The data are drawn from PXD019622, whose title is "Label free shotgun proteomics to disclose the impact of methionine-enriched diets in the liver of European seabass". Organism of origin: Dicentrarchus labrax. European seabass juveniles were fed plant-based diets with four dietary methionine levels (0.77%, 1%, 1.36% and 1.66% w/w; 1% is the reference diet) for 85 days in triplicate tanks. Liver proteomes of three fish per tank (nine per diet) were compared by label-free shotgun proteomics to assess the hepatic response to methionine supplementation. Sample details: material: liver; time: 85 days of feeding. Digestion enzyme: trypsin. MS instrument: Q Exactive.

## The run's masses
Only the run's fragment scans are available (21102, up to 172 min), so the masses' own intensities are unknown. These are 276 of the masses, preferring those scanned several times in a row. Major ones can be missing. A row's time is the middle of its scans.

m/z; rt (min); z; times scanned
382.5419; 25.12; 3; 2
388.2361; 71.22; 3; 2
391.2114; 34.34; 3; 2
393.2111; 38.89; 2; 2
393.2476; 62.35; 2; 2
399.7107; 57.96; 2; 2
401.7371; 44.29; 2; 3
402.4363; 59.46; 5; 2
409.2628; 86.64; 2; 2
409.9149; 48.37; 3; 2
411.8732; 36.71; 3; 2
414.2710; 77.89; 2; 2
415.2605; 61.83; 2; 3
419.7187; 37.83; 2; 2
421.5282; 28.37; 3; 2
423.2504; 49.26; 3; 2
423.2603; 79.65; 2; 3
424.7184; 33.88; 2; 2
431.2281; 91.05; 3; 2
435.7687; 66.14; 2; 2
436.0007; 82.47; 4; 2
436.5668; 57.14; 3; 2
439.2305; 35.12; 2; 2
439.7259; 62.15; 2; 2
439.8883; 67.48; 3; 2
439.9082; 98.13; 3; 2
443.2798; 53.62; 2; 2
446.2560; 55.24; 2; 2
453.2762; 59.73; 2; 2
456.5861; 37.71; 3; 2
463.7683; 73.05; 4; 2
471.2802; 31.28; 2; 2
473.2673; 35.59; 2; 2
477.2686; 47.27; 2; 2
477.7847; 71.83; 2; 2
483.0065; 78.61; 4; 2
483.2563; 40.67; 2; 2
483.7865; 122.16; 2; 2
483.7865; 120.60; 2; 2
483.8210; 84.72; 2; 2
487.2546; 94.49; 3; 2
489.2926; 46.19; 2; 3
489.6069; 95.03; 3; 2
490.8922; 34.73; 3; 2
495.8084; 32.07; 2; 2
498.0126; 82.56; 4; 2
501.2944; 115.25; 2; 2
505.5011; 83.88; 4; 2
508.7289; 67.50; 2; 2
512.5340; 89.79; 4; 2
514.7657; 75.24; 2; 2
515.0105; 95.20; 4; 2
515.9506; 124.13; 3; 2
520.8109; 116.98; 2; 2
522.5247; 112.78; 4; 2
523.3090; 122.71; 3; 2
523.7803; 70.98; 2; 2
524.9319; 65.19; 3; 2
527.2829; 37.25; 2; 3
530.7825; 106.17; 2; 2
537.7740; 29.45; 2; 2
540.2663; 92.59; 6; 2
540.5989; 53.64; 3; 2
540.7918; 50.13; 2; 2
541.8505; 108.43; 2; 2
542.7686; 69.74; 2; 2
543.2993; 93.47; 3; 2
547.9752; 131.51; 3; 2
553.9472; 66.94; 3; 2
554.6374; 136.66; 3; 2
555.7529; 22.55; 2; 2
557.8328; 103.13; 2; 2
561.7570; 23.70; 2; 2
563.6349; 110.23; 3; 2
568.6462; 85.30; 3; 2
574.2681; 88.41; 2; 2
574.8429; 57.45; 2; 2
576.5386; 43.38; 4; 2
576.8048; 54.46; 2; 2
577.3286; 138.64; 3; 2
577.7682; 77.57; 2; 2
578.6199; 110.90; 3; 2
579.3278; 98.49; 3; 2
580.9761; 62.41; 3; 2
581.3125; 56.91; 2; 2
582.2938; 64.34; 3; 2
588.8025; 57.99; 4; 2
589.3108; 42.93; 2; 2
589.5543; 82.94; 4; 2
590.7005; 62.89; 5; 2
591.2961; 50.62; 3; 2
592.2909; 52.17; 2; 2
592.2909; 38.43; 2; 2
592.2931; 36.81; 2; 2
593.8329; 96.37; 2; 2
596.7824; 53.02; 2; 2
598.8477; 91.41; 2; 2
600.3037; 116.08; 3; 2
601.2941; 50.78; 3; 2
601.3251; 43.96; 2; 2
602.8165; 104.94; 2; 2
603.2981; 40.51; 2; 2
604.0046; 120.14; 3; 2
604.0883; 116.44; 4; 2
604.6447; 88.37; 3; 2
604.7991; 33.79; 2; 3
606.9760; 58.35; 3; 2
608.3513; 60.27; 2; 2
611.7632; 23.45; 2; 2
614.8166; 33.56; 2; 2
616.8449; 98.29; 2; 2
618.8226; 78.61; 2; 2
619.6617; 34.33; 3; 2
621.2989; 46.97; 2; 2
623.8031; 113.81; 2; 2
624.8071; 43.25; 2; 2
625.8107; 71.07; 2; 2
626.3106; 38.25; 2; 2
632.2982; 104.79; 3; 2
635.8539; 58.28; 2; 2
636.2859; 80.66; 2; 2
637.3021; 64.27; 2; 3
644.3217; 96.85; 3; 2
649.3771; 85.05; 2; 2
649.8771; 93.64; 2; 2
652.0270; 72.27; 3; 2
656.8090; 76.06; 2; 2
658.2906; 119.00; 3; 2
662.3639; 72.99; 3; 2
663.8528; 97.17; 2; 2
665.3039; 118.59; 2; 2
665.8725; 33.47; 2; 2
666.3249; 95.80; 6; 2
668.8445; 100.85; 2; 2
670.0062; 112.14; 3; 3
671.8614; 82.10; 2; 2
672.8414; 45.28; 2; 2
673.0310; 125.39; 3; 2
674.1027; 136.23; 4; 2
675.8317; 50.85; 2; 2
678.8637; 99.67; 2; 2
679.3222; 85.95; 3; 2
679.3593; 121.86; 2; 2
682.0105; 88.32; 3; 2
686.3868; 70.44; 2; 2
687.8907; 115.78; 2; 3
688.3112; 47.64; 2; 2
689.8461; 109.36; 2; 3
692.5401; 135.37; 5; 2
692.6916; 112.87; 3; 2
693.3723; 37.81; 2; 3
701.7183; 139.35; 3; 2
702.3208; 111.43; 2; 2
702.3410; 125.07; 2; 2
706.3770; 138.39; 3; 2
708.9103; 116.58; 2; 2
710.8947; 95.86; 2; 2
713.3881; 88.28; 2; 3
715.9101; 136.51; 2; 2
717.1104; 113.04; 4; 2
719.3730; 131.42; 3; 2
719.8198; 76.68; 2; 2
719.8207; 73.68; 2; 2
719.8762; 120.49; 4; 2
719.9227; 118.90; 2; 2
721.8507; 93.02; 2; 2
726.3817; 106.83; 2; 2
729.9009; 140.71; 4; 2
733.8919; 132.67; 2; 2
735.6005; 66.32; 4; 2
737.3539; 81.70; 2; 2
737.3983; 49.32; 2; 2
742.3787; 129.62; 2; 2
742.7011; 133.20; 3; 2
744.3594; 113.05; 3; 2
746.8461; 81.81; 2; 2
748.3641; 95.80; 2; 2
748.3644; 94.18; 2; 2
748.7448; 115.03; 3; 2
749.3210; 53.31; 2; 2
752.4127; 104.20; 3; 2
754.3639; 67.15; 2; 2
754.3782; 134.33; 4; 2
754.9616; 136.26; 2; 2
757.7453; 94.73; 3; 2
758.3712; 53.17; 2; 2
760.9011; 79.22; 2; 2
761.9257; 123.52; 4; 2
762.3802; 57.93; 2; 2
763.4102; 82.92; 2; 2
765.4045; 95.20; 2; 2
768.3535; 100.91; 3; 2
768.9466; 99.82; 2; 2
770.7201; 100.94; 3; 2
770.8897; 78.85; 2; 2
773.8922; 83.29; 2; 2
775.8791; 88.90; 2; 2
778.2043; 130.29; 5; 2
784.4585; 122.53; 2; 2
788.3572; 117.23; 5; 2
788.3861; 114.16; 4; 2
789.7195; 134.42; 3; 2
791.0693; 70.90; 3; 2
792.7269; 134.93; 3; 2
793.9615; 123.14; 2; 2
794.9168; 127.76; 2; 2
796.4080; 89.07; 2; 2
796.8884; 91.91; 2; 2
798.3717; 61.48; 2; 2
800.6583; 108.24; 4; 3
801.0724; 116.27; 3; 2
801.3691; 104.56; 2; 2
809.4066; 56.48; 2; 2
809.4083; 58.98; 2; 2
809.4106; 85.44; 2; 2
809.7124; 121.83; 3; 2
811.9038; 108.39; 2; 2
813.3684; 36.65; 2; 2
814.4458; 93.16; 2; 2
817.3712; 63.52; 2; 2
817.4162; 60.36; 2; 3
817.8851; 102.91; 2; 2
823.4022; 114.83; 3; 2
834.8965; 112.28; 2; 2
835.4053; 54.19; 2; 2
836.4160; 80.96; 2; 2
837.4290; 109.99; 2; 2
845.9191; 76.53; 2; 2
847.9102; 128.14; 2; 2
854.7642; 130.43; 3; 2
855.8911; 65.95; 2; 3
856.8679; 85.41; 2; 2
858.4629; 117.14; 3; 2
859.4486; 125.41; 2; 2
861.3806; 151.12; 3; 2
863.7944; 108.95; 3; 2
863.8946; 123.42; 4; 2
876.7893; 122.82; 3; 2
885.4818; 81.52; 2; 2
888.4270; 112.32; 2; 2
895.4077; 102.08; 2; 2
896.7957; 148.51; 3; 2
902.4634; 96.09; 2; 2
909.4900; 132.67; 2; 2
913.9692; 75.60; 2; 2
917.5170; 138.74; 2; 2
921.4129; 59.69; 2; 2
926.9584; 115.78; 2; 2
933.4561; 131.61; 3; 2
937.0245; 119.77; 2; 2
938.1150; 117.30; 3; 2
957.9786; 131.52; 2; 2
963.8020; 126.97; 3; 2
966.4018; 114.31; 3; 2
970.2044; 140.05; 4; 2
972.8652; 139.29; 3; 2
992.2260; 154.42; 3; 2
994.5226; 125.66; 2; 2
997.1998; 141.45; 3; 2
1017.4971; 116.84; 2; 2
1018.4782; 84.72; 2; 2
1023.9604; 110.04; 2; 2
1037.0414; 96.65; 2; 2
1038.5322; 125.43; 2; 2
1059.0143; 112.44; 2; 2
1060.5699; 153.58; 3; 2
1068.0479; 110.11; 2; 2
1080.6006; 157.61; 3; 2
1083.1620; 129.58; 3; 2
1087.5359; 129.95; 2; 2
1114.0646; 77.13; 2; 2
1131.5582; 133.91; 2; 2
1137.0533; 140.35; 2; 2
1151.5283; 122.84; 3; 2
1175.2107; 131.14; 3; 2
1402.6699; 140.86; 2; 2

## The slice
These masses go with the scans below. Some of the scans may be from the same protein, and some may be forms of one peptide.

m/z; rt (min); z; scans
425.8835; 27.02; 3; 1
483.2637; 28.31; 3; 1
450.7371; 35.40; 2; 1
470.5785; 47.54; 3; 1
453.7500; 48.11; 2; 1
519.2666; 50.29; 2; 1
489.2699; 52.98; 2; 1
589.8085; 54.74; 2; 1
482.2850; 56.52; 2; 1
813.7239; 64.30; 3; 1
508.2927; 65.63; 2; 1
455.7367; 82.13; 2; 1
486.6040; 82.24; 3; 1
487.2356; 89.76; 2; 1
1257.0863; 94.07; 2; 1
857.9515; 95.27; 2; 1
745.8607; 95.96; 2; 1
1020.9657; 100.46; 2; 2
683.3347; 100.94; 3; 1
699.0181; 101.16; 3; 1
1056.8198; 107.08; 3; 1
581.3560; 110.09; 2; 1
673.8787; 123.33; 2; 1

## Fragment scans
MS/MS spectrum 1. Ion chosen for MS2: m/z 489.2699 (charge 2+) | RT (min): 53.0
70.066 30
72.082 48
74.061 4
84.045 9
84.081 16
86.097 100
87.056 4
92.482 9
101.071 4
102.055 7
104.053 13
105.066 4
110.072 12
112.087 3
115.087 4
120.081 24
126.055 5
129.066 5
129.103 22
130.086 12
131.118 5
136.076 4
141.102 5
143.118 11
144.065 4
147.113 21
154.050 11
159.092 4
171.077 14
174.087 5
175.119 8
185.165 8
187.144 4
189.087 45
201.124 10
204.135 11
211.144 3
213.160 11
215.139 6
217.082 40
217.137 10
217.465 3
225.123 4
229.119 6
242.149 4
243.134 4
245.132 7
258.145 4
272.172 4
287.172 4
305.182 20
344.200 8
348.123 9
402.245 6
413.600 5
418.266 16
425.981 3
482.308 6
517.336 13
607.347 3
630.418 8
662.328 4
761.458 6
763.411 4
Likeliest peptide: SEMIVITGK (99%)
Identified fragments: 72.082 is immonium V, 74.061 is immonium T, 84.045 is immonium E-H2O, 84.081 is immonium K-NH3, 86.097 is immonium L/I, 102.055 is immonium E, 104.053 is immonium M, 129.103 is y1-H2O, 130.086 is y1-NH3, 147.113 is y1, 185.165 is IV-CO internal, 187.144 is IT-CO internal, 189.087 is a2, 201.124 is y4-NH3 2+, 204.135 is y2, 213.160 is IV internal, 215.139 is IT internal, 217.082 is b2, 217.137 is MI-CO internal, 245.132 is MI internal, 287.172 is y3-H2O, 305.182 is y3, 344.200 is MIV internal, 348.123 is b3, 418.266 is y4, 517.336 is y5, 630.418 is y6, 761.458 is y7

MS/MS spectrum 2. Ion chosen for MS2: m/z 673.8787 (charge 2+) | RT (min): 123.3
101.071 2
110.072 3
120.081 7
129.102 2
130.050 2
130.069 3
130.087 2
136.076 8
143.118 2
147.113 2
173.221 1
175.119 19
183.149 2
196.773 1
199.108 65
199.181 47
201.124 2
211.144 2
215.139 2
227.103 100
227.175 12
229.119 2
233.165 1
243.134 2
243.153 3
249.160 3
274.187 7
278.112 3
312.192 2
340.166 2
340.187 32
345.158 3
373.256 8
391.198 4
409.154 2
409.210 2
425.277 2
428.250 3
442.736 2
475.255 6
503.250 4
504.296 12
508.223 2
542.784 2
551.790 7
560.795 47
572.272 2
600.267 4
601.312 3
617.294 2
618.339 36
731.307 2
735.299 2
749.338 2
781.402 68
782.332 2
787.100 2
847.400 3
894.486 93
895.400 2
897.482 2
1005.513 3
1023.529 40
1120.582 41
Likeliest peptide: LLPELYNMVVR (99%)
Identified fragments: 136.076 is immonium Y, 175.119 is y1, 183.149 is LP-CO internal, 199.108 is PE-CO internal, 199.181 is a2, 211.144 is LP internal, 215.139 is EL-CO internal, 227.103 is PE internal, 227.175 is b2, 243.134 is EL internal, 274.187 is y2, 278.112 is YN internal, 340.187 is LPE internal, 345.158 is NMV internal, 373.256 is y3, 391.198 is LYN internal, 409.154 is YNM internal, 503.250 is PELY internal, 504.296 is y4, 508.223 is YNMV internal, 551.790 is y9-H2O 2+, 560.795 is y9 2+, 601.312 is y5-NH3, 617.294 is PELYN internal, 618.339 is y5, 781.402 is y6, 894.486 is y7, 1005.513 is y8-H2O, 1023.529 is y8, 1120.582 is y9

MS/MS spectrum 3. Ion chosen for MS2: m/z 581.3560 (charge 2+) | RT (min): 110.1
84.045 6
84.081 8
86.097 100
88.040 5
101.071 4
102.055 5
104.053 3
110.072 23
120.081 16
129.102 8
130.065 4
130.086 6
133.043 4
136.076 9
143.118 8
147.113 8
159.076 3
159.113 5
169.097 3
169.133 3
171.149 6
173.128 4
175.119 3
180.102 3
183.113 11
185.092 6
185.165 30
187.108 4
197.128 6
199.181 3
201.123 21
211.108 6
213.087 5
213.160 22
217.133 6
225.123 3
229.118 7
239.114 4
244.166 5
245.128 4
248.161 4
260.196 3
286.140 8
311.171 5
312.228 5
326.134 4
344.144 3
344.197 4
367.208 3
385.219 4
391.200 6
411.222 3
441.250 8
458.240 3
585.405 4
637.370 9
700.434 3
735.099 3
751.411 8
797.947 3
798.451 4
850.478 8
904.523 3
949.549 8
Likeliest peptide: VLVVNPVFFK (99%)
Identified fragments: 84.081 is immonium K-NH3, 86.097 is immonium L/I, 120.081 is immonium F, 129.102 is y1-H2O, 130.086 is y1-NH3, 147.113 is y1, 169.133 is PV-CO internal, 185.165 is a2, 197.128 is PV internal, 213.160 is b2, 311.171 is VNP internal, 312.228 is b3, 344.197 is PVF internal, 441.250 is y3, 458.240 is NPVF internal, 637.370 is y5, 751.411 is y6, 850.478 is y7, 949.549 is y8

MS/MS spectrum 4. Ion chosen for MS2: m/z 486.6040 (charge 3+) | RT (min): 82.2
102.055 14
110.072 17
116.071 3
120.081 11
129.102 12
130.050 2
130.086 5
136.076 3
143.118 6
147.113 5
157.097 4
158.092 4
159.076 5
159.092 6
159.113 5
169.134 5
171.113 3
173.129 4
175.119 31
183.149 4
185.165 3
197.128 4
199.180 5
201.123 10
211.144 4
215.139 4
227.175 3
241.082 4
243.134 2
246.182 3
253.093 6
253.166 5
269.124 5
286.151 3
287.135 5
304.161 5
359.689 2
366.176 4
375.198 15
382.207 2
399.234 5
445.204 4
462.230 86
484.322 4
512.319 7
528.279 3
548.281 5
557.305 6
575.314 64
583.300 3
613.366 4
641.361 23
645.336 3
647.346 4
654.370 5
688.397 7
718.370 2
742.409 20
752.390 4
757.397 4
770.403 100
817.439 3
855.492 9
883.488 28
Likeliest peptide: IRELEEILSAER (99%)
Identified fragments: 102.055 is immonium E, 158.092 is y1-NH3, 159.076 is SA internal, 173.129 is LS-CO internal, 175.119 is y1, 199.180 is IL-CO internal, 201.123 is LS internal, 215.139 is EL-CO internal, 227.175 is IL internal, 243.134 is EL internal, 253.166 is b2-NH3, 286.151 is y2-H2O, 287.135 is y2-NH3, 304.161 is y2, 375.198 is y3, 382.207 is b3-NH3, 399.234 is b3, 445.204 is y4-NH3, 462.230 is y4, 484.322 is a4, 512.319 is b4, 528.279 is RELE internal, 557.305 is y5-H2O, 575.314 is y5, 613.366 is a5, 641.361 is b5, 688.397 is y6, 742.409 is a6, 752.390 is b6-H2O, 770.403 is b6, 817.439 is y7, 855.492 is a7, 883.488 is b7

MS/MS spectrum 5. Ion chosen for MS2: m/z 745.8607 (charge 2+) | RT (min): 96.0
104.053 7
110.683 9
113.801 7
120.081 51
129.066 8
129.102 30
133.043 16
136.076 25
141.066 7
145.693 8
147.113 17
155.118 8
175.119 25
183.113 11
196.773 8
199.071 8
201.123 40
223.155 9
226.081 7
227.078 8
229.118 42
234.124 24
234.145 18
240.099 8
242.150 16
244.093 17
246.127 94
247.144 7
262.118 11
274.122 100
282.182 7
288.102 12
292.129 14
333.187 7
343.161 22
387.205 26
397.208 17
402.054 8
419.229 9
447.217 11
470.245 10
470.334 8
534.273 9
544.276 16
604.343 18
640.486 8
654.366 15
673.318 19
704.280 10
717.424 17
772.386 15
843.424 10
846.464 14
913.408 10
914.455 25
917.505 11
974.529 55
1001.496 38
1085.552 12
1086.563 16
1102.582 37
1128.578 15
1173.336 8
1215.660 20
Likeliest peptide: VENFSAAVEFYSK (99%)
Identified fragments: 120.081 is immonium F, 129.102 is y1-H2O, 136.076 is immonium Y, 147.113 is y1, 201.123 is a2, 229.118 is b2, 234.145 is y2, 242.150 is AAV internal, 343.161 is b3, 397.208 is y3, 544.276 is y4, 673.318 is y5, 772.386 is y6, 843.424 is y7, 914.455 is y8, 1001.496 is y9

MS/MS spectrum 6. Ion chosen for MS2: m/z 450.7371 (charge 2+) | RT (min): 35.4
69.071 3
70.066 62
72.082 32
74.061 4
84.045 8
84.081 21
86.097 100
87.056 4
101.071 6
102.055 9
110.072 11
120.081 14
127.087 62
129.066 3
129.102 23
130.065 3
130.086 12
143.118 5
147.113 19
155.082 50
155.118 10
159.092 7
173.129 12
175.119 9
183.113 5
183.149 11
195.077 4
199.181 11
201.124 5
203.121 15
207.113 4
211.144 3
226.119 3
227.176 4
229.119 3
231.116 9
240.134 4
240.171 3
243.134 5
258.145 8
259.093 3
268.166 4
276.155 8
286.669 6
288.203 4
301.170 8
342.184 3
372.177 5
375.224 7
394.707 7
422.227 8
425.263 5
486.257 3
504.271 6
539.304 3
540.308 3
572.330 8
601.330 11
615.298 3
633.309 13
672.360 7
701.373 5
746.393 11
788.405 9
Likeliest peptide: GPLEEVEK (99%)
Identified fragments: 70.066 is immonium P, 72.082 is immonium V, 84.045 is immonium E-H2O, 84.081 is immonium K-NH3, 86.097 is immonium L/I, 102.055 is immonium E, 127.087 is a2, 129.102 is y1-H2O, 130.086 is y1-NH3, 147.113 is y1, 155.082 is b2, 183.149 is PL-CO internal, 201.124 is EV-CO internal, 211.144 is PL internal, 229.119 is EV internal, 240.171 is a3, 243.134 is LE internal, 258.145 is y2-H2O, 259.093 is EE internal, 268.166 is b3, 276.155 is y2, 372.177 is LEE internal, 375.224 is y3, 422.227 is y7 2+, 486.257 is y4-H2O, 504.271 is y4, 615.298 is y5-H2O, 633.309 is y5, 746.393 is y6

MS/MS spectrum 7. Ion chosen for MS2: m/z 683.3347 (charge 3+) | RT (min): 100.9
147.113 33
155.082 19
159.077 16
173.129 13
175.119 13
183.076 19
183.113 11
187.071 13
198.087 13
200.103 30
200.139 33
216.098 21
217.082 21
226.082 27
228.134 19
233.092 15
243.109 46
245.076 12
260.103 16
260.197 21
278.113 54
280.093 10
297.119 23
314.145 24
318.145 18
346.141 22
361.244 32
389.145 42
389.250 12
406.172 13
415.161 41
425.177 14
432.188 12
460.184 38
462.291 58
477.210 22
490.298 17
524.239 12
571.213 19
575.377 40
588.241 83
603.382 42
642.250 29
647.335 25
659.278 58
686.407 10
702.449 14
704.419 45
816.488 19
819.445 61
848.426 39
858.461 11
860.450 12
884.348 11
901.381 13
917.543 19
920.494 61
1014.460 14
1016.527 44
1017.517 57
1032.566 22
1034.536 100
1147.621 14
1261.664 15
Likeliest peptide: [-17.0265]-QAYNQAQNINTDEITTLK (99%)
Identified fragments: 147.113 is y1, 155.082 is a2, 183.076 is b2, 198.087 is NT-H2O internal, 200.103 is QA internal, 200.139 is NI-CO internal, 216.098 is NT internal, 217.082 is TD internal, 228.134 is NI internal, 243.109 is NQ internal, 245.076 is DE internal, 260.197 is y2, 278.113 is YN internal, 314.145 is NQA internal, 318.145 is a3, 346.141 is b3, 361.244 is y3, 406.172 is YNQ internal, 432.188 is a4, 460.184 is b4, 462.291 is y4, 477.210 is AYNQ internal, 571.213 is b5-NH3, 575.377 is y5, 588.241 is b5, 642.250 is b6-NH3, 659.278 is b6, 686.407 is y6-H2O, 704.419 is y6, 819.445 is y7, 884.348 is b8-NH3, 901.381 is b8, 920.494 is y8, 1014.460 is b9, 1016.527 is y9-H2O, 1017.517 is y9-NH3, 1034.536 is y9, 1147.621 is y10, 1261.664 is y11

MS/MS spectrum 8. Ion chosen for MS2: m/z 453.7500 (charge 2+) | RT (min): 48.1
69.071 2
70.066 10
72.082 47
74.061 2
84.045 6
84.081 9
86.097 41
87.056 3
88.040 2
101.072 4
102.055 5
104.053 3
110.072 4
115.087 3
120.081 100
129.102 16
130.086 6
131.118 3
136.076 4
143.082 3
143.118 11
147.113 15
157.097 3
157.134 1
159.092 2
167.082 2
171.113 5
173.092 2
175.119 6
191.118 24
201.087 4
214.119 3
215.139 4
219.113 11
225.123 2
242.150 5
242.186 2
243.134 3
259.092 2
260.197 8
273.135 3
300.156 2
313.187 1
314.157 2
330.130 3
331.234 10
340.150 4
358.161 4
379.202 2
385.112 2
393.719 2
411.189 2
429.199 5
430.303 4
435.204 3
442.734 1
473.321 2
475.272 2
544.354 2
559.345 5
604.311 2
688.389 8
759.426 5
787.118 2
Likeliest peptide: FAEEVALK (99%)
Identified fragments: 72.082 is immonium V, 84.045 is immonium E-H2O, 84.081 is immonium K-NH3, 86.097 is immonium L/I, 102.055 is immonium E, 120.081 is immonium F, 129.102 is y1-H2O, 130.086 is y1-NH3, 143.118 is VA-CO internal, 147.113 is y1, 171.113 is VA internal, 173.092 is AE-CO internal, 191.118 is a2, 201.087 is AE internal, 219.113 is b2, 242.186 is y2-H2O, 259.092 is EE internal, 260.197 is y2, 300.156 is EVA internal, 330.130 is AEE internal, 331.234 is y3, 340.150 is EEV-H2O internal, 358.161 is EEV internal, 429.199 is AEEV internal, 430.303 is y4, 559.345 is y5, 688.389 is y6, 759.426 is y7

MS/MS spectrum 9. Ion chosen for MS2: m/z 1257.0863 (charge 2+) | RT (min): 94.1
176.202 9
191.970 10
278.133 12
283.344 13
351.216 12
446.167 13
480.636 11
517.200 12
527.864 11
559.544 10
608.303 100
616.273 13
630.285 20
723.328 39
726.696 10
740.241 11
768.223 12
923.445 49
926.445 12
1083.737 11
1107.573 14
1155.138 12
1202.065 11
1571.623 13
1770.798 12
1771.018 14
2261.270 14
Likeliest peptide: LGNYAGAVQDC[+57.0215]EQAISIDPNYSK (60%)
Identified fragments: 608.303 is y5, 630.285 is b7-NH3, 723.328 is y6, 923.445 is y8, 1107.573 is y10

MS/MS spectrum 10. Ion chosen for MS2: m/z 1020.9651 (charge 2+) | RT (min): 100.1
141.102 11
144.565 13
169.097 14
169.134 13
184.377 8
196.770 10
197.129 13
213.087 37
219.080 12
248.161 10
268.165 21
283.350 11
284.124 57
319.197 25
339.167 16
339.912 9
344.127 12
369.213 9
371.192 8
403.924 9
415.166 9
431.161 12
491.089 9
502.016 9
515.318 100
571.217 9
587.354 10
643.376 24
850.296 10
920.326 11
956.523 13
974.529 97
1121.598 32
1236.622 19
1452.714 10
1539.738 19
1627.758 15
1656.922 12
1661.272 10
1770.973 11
Likeliest peptide: APDMSSSEDFPSFGAPVATK (99%)
Identified fragments: 141.102 is a2, 169.097 is b2, 169.134 is PV-CO internal, 197.129 is PV internal, 213.087 is PD internal, 219.080 is MS internal, 248.161 is y2, 268.165 is APV internal, 284.124 is b3, 319.197 is y3, 344.127 is PDM internal, 369.213 is PVAT internal, 415.166 is b4, 431.161 is PDMS internal, 515.318 is y5, 571.217 is b6-H2O, 643.376 is y7, 920.326 is b9, 956.523 is y10-H2O, 974.529 is y10, 1121.598 is y11, 1236.622 is y12, 1452.714 is y14, 1539.738 is y15

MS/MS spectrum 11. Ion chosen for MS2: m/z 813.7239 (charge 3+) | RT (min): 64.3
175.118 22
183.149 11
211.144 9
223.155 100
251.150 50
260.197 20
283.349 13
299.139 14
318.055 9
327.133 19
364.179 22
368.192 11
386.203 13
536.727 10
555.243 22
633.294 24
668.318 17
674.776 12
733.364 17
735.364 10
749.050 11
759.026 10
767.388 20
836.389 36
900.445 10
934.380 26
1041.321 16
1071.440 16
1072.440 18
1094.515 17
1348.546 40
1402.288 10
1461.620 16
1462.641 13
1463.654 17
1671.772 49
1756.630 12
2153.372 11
Likeliest peptide: no confident match

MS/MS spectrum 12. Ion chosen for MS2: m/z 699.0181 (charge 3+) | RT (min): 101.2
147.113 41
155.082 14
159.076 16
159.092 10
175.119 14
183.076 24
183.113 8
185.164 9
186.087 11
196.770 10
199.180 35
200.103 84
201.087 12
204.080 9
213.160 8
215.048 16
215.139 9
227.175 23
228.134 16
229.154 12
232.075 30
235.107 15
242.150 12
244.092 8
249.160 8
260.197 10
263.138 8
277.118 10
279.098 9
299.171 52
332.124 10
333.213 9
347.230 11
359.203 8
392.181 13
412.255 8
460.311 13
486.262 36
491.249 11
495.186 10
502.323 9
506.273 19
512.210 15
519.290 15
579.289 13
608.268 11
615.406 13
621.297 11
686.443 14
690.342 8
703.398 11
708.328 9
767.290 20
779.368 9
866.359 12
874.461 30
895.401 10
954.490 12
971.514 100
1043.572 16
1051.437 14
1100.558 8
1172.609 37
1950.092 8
Likeliest peptide: AQVLYDFSAEPGNNELTVK (99%)
Identified fragments: 147.113 is y1, 155.082 is PG internal, 159.076 is SA internal, 183.076 is b2-NH3, 185.164 is VL-CO internal, 200.103 is b2, 201.087 is AE internal, 213.160 is VL internal, 215.139 is LT internal, 228.134 is QV internal, 229.154 is y2-NH3, 235.107 is FS internal, 244.092 is NE internal, 279.098 is YD internal, 299.171 is b3, 347.230 is y3, 392.181 is LYD internal, 412.255 is b4, 460.311 is y4, 486.262 is y9 2+, 491.249 is VLYD internal, 512.210 is PGNNE internal, 690.342 is b6, 703.398 is y6, 874.461 is y8, 954.490 is y9-NH3, 971.514 is y9, 1100.558 is y10

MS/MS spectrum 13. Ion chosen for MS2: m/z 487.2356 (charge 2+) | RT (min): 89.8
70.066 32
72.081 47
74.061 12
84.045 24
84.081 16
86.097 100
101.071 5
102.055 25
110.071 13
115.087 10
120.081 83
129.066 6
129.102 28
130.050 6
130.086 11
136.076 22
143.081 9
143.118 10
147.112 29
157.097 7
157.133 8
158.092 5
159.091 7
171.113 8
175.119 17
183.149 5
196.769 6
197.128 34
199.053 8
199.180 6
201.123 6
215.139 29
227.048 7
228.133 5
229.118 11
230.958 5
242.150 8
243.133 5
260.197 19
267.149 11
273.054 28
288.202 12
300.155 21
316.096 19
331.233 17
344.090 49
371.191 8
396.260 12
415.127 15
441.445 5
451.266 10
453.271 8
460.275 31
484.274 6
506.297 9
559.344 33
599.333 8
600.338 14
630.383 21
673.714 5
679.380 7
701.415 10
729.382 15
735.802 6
Likeliest peptide: C[+39.9949]EAAVEALK (75%)
Identified fragments: 72.081 is immonium V, 84.045 is immonium E-H2O, 84.081 is immonium K-NH3, 86.097 is immonium L/I, 102.055 is immonium E, 129.102 is y1-H2O, 130.086 is y1-NH3, 147.112 is y1, 242.150 is AAV internal, 260.197 is y2, 273.054 is b2, 300.155 is AVE internal, 316.096 is a3, 331.233 is y3, 344.090 is b3, 371.191 is EAAV internal, 415.127 is b4, 460.275 is y4, 559.344 is y5, 630.383 is y6, 701.415 is y7

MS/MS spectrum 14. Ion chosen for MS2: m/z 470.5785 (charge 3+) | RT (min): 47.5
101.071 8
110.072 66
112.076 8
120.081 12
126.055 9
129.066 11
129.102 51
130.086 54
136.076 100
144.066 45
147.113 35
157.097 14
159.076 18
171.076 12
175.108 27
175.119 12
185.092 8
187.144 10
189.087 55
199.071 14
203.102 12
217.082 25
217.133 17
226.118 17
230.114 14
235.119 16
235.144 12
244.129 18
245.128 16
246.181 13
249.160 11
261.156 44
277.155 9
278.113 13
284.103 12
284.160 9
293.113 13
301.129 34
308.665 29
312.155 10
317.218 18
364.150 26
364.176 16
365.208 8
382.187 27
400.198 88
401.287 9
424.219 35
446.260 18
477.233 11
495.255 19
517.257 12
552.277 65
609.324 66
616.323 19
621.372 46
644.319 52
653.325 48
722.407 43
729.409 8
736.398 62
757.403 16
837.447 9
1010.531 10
Likeliest peptide: VYHPFITGAYNK (99%)
Identified fragments: 101.071 is GA-CO internal, 110.072 is immonium H, 120.081 is immonium F, 129.066 is GA internal, 129.102 is y1-H2O, 130.086 is y1-NH3, 136.076 is immonium Y, 147.113 is y1, 159.076 is TG internal, 230.114 is TGA internal, 235.119 is HP internal, 235.144 is a2, 244.129 is y2-NH3, 245.128 is b2-H2O, 261.156 is y2, 278.113 is YN internal, 301.129 is YH internal, 382.187 is b3-H2O, 400.198 is b3, 424.219 is y3, 495.255 is y4, 552.277 is y5, 616.323 is a5, 644.319 is b5, 653.325 is y6, 729.409 is a6, 757.403 is b6, 1010.531 is y9

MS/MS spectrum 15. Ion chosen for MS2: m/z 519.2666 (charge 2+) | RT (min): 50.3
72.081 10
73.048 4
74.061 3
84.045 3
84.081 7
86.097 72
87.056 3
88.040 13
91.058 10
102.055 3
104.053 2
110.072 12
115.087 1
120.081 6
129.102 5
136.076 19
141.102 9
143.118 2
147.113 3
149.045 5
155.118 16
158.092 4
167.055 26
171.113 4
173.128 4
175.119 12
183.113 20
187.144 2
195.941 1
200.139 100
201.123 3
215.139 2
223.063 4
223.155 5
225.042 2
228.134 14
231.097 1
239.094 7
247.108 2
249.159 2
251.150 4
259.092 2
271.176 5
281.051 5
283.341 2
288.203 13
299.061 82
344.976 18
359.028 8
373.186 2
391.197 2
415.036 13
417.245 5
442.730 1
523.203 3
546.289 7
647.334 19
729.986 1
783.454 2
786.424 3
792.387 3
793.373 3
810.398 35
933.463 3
Likeliest peptide: NIYTEELR (99%)
Identified fragments: 74.061 is immonium T, 84.045 is immonium E-H2O, 86.097 is immonium L/I, 87.056 is a1, 102.055 is immonium E, 136.076 is immonium Y, 158.092 is y1-NH3, 175.119 is y1, 200.139 is a2, 228.134 is b2, 231.097 is TE internal, 259.092 is EE internal, 271.176 is y2-NH3, 288.203 is y2, 373.186 is b3-H2O, 391.197 is b3, 417.245 is y3, 523.203 is YTEE internal, 546.289 is y4, 647.334 is y5, 792.387 is y6-H2O, 793.373 is y6-NH3, 810.398 is y6

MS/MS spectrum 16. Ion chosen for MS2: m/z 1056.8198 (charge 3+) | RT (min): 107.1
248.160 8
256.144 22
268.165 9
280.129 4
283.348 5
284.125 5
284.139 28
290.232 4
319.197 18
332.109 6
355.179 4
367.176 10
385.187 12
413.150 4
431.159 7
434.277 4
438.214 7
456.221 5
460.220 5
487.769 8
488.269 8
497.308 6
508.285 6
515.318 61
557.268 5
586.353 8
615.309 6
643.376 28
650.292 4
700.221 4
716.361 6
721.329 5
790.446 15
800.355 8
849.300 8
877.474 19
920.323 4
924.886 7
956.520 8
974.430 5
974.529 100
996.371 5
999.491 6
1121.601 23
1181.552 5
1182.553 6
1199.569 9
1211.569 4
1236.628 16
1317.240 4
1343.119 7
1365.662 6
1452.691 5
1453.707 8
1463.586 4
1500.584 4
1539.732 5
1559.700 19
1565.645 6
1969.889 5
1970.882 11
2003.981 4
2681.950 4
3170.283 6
Compared with scan 10, the neutral mass is about 1127.52 Da heavier. Shared peaks include scan 10's y3, y5, y7, y10, y11, y12, y14 and y15.
Likeliest peptide: EAPWTTANEKAPDMSSSEDFPSFGAPVATK (99%)
Identified fragments: 248.160 is y2, 256.144 is PW-CO internal, 268.165 is APV internal, 280.129 is b3-H2O, 284.125 is APD internal, 284.139 is PW internal, 319.197 is y3, 332.109 is SED internal, 355.179 is APW internal, 367.176 is PWT-H2O internal, 385.187 is PWT internal, 431.159 is PDMS internal, 456.221 is APWT internal, 460.220 is WTTA internal, 487.769 is y10 2+, 488.269 is y10 2+ M+1, 497.308 is y5-H2O, 515.318 is y5, 557.268 is PWTTA internal, 586.353 is y6, 643.376 is y7, 790.446 is y8, 877.474 is y9, 956.520 is y10-H2O, 974.529 is y10, 1121.601 is y11, 1181.552 is b11-H2O, 1182.553 is b11-H2O M+1, 1199.569 is b11, 1236.628 is y12, 1343.119 is y26 2+, 1365.662 is y13, 1452.691 is y14, 1539.732 is y15, 1969.889 is y19, 1970.882 is y19 M+1

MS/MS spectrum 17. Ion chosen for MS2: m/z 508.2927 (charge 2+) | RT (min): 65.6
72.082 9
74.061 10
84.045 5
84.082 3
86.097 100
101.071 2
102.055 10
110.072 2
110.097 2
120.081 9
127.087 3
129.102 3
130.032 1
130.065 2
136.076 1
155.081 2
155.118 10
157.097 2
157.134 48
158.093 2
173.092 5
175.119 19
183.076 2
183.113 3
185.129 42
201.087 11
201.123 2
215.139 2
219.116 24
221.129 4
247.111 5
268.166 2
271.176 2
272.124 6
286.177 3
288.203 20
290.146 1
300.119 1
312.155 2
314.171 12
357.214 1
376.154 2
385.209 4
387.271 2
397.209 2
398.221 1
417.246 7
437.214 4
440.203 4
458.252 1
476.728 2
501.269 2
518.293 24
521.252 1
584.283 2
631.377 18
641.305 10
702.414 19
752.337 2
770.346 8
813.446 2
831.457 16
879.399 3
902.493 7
Likeliest peptide: LAEALTELR (99%)
Identified fragments: 74.061 is immonium T, 84.045 is immonium E-H2O, 86.097 is immonium L/I, 102.055 is immonium E, 157.134 is a2, 158.093 is y1-NH3, 173.092 is AE-CO internal, 175.119 is y1, 183.076 is AE-H2O internal, 185.129 is b2, 201.087 is AE internal, 215.139 is LT internal, 271.176 is y2-NH3, 272.124 is AEA internal, 286.177 is a3, 288.203 is y2, 314.171 is b3, 357.214 is a4, 385.209 is b4, 417.246 is y3, 501.269 is y4-NH3, 518.293 is y4, 631.377 is y5, 702.414 is y6, 813.446 is y7-H2O, 831.457 is y7, 902.493 is y8
Likely co-fragmented peptide: M[+15.9949]VEGFFDR [z=2] - 247.111 is b2, 290.146 is y2, 376.154 is b3, 437.214 is y3, 584.283 is y4, 641.305 is y5, 770.346 is y6

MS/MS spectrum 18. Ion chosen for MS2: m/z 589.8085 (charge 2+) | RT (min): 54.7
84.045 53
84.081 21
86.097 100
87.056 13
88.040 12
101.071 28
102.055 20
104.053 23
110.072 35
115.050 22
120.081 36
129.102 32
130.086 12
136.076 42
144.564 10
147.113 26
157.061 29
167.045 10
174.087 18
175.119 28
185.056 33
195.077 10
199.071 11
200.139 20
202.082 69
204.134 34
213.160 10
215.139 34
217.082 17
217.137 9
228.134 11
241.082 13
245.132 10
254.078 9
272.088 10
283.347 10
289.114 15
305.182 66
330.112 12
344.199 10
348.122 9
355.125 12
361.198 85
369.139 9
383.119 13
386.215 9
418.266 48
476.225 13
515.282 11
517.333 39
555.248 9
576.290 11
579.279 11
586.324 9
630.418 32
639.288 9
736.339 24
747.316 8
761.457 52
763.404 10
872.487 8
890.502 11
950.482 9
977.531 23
Relative to scan 1, this peptide measures about 201.08 Da heavier. Shared peaks include scan 1's y1, y2, y3, y4, y5, y6 and y7.
Likeliest peptide: SNSEMIVITGK (99%)
Identified fragments: 84.045 is immonium E-H2O, 84.081 is immonium K-NH3, 86.097 is immonium L/I, 87.056 is immonium N, 102.055 is immonium E, 104.053 is immonium M, 129.102 is y1-H2O, 130.086 is y1-NH3, 147.113 is y1, 174.087 is a2, 185.056 is b2-NH3, 199.071 is SE-H2O internal, 202.082 is b2, 204.134 is y2, 213.160 is IV internal, 215.139 is IT internal, 217.082 is SE internal, 217.137 is MI-CO internal, 245.132 is MI internal, 272.088 is b3-NH3, 289.114 is b3, 305.182 is y3, 330.112 is SEM-H2O internal, 344.199 is MIV internal, 348.122 is SEM internal, 418.266 is y4, 517.333 is y5, 630.418 is y6, 761.457 is y7, 872.487 is y8-H2O, 890.502 is y8, 977.531 is y9

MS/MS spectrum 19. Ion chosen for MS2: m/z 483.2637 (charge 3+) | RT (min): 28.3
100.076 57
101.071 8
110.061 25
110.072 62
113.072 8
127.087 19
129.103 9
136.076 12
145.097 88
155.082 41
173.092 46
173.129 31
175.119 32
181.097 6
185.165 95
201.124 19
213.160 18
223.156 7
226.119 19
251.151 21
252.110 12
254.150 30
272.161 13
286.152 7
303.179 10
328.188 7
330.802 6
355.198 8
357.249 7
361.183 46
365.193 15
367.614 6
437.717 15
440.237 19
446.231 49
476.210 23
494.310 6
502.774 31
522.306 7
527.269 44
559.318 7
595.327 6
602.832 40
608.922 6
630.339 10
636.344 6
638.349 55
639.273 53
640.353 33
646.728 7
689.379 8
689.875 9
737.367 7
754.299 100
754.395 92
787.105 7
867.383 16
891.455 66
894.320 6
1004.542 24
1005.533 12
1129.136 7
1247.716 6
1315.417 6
Likeliest peptide: ATASILHNLSHQR (99%)
Identified fragments: 101.071 is immonium Q, 110.072 is immonium H, 145.097 is a2, 155.082 is b2-H2O, 173.092 is b2, 173.129 is SI-CO internal, 175.119 is y1, 201.124 is SI internal, 223.156 is LH-CO internal, 226.119 is b3-H2O, 251.151 is LH internal, 252.110 is HN internal, 254.150 is ASI-H2O internal, 272.161 is ASI internal, 286.152 is y2-NH3, 303.179 is y2, 365.193 is LHN internal, 437.717 is y7-NH3 2+, 440.237 is y3, 446.231 is y7 2+, 502.774 is y8 2+, 527.269 is y4, 559.318 is y9 2+, 602.832 is y10 2+, 638.349 is y11 2+, 640.353 is y5, 737.367 is y6-NH3, 754.395 is y6, 891.455 is y7, 1004.542 is y8

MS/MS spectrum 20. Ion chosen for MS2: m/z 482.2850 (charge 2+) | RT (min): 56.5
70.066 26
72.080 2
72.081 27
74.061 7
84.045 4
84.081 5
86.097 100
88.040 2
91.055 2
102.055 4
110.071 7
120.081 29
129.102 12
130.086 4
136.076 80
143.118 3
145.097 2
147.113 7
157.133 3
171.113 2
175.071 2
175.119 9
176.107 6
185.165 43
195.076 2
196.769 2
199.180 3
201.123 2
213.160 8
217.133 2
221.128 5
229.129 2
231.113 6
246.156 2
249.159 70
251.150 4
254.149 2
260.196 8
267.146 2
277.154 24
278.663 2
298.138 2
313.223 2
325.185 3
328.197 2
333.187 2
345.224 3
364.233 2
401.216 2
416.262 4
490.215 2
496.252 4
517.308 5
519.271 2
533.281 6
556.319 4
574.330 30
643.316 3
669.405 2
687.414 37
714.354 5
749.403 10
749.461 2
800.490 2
Likeliest peptide: YLLGTAVAR (90%)
Identified fragments: 72.081 is immonium V, 74.061 is immonium T, 86.097 is immonium L/I, 136.076 is immonium Y, 143.118 is LG-CO internal, 171.113 is LG internal, 175.119 is y1, 229.129 is y2-NH3, 246.156 is y2, 249.159 is a2, 277.154 is b2, 278.663 is y6-H2O 2+, 328.197 is y3-NH3, 345.224 is y3, 416.262 is y4, 517.308 is y5, 556.319 is y6-H2O, 574.330 is y6, 669.405 is y7-H2O, 687.414 is y7, 800.490 is y8

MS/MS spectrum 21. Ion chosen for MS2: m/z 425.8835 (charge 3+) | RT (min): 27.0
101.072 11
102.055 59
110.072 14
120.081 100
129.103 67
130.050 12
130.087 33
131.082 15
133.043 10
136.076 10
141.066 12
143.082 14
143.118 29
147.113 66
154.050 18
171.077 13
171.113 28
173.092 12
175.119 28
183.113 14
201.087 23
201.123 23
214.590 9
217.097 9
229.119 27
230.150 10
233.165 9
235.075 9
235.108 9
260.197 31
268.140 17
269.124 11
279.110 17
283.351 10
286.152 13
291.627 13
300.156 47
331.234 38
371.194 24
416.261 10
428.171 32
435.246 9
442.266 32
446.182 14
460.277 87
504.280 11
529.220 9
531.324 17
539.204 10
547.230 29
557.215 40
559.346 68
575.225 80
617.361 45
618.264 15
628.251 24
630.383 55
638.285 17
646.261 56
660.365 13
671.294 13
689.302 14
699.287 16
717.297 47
Likeliest peptide: ERC[+57.0215]EAAVEALK (99%)
Identified fragments: 102.055 is a1, 129.103 is y1-H2O, 130.087 is y1-NH3, 133.043 is immonium C(cam), 143.082 is AA internal, 143.118 is AV-CO internal, 147.113 is y1, 171.113 is AV internal, 173.092 is EA-CO internal, 201.087 is EA internal, 201.123 is VE-CO internal, 214.590 is b3-H2O 2+, 229.119 is VE internal, 260.197 is y2, 268.140 is b2-H2O, 269.124 is b2-NH3, 279.110 is b4-H2O 2+, 286.152 is b2, 300.156 is AVE internal, 331.234 is y3, 371.194 is EAAV internal, 428.171 is b3-H2O, 442.266 is y4-H2O, 446.182 is b3, 460.277 is y4, 547.230 is a4, 557.215 is b4-H2O, 559.346 is y5, 575.225 is b4, 618.264 is a5, 628.251 is b5-H2O, 630.383 is y6, 646.261 is b5, 689.302 is a6, 699.287 is b6-H2O, 717.297 is b6

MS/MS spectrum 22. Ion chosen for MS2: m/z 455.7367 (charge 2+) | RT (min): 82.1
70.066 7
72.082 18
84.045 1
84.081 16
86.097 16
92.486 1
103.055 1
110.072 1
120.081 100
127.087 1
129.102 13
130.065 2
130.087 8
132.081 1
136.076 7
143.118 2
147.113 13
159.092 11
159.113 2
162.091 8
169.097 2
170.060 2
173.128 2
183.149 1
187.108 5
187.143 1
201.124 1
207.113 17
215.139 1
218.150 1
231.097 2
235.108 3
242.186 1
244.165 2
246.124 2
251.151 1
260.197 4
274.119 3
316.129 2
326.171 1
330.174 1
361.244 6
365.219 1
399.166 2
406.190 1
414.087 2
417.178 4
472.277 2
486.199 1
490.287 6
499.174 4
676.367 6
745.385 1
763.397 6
Likeliest peptide: FSWETLK (99%)
Identified fragments: 84.045 is immonium E-H2O, 84.081 is immonium K-NH3, 86.097 is immonium L/I, 120.081 is immonium F, 129.102 is y1-H2O, 130.087 is y1-NH3, 147.113 is y1, 159.092 is immonium W, 187.143 is TL-CO internal, 207.113 is a2, 215.139 is TL internal, 231.097 is ET internal, 235.108 is b2, 242.186 is y2-H2O, 246.124 is SW-CO internal, 260.197 is y2, 274.119 is SW internal, 316.129 is WE internal, 330.174 is y5-NH3 2+, 361.244 is y3, 399.166 is WET-H2O internal, 417.178 is WET internal, 472.277 is y4-H2O, 490.287 is y4, 676.367 is y5, 745.385 is y6-H2O, 763.397 is y6

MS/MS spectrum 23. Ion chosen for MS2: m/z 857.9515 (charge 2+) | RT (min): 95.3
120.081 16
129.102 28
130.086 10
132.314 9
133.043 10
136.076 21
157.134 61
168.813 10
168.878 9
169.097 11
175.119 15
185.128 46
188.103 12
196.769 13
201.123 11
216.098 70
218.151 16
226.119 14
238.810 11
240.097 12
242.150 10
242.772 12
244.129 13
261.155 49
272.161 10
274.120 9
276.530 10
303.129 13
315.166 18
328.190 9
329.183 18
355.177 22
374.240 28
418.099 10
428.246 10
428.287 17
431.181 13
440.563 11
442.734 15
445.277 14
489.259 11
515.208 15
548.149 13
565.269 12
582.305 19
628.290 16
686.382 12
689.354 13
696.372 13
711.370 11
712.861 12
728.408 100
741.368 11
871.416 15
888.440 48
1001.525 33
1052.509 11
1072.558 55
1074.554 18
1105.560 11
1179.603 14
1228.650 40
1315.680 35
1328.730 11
Likeliest peptide: AISQSGVALC[+57.0215]PWAINK (99%)
Identified fragments: 129.102 is y1-H2O, 130.086 is y1-NH3, 133.043 is immonium C(cam), 157.134 is a2, 185.128 is b2, 188.103 is SQ-CO internal, 201.123 is IS internal, 216.098 is SQ internal, 244.129 is y2-NH3, 261.155 is y2, 272.161 is b3, 274.120 is LC[+57.0215] internal, 303.129 is SQS internal, 315.166 is SGVA internal, 329.183 is ISQ internal, 355.177 is PWA internal, 374.240 is y3, 428.246 is y4-NH3, 445.277 is y4, 515.208 is C[+57.0215]PWA internal, 582.305 is PWAIN internal, 696.372 is b8-H2O, 728.408 is y6, 871.416 is y7-NH3, 888.440 is y7, 1001.525 is y8, 1072.558 is y9, 1228.650 is y11, 1315.680 is y12

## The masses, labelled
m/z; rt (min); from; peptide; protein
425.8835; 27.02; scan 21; ERC[+57.0215]EAAVEALK; hdlbpa
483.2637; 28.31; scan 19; ATASILHNLSHQR; jupa
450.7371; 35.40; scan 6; GPLEEVEK; hdlbpa
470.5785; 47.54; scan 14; VYHPFITGAYNK; hdlbpa
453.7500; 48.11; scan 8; FAEEVALK; CEL
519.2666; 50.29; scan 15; NIYTEELR; Lamin A/C (A0A8C4EMZ1)
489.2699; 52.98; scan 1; SEMIVITGK; hdlbpa
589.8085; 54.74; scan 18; SNSEMIVITGK; hdlbpa
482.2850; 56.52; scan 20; YLLGTAVAR; -
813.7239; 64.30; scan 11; no label; -
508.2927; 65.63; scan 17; LAEALTELR; Lamin A/C (A0A8C4EMZ1)
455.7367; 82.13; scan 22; FSWETLK; Glutathione reductase (A0A8J9WC35)
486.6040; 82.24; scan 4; IRELEEILSAER; lmnb2
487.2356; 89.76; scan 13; C[+39.9949]EAAVEALK (uncertain); hdlbpa, if the peptide is right
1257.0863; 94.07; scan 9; LGNYAGAVQDC[+57.0215]EQAISIDPNYSK (uncertain); sgta, if the peptide is right
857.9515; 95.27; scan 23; AISQSGVALC[+57.0215]PWAINK; CEL
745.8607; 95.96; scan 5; VENFSAAVEFYSK; sgta
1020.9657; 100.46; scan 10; APDMSSSEDFPSFGAPVATK; hdlbpa
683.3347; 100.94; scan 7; [-17.0265]-QAYNQAQNINTDEITTLK; Apolipoprotein A-I (A0A8P4GDQ8)
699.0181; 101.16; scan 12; AQVLYDFSAEPGNNELTVK; snx9b
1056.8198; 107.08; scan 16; EAPWTTANEKAPDMSSSEDFPSFGAPVATK; hdlbpa
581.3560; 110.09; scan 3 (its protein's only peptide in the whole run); VLVVNPVFFK; st3gal8 (rests on one peptide)
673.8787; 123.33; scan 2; LLPELYNMVVR; Alpha-L-fucosidase (A0A8C4H0D8)

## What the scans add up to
- Scans 1, 6, 10, 14, 16, 18 and 21: 7 peptides of Vigilin (hdlbpa, A0A8C4IMB9). These scans cover residues 230-241, 620-630, 702-709, 955-965 and 1230-1259 of its 1280 residues. Scan 13 may belong here too.
- Scans 8 and 23: 2 peptides of Carboxylic ester hydrolase (CEL, A0A172EAK8). These scans cover residues 233-248 and 253-260 of its 555 residues.
- Scans 15 and 17: 2 peptides of Lamin A/C (LOC127367327, A0A8C4EMZ1). These scans cover residues 205-212 and 237-245 of its 654 residues.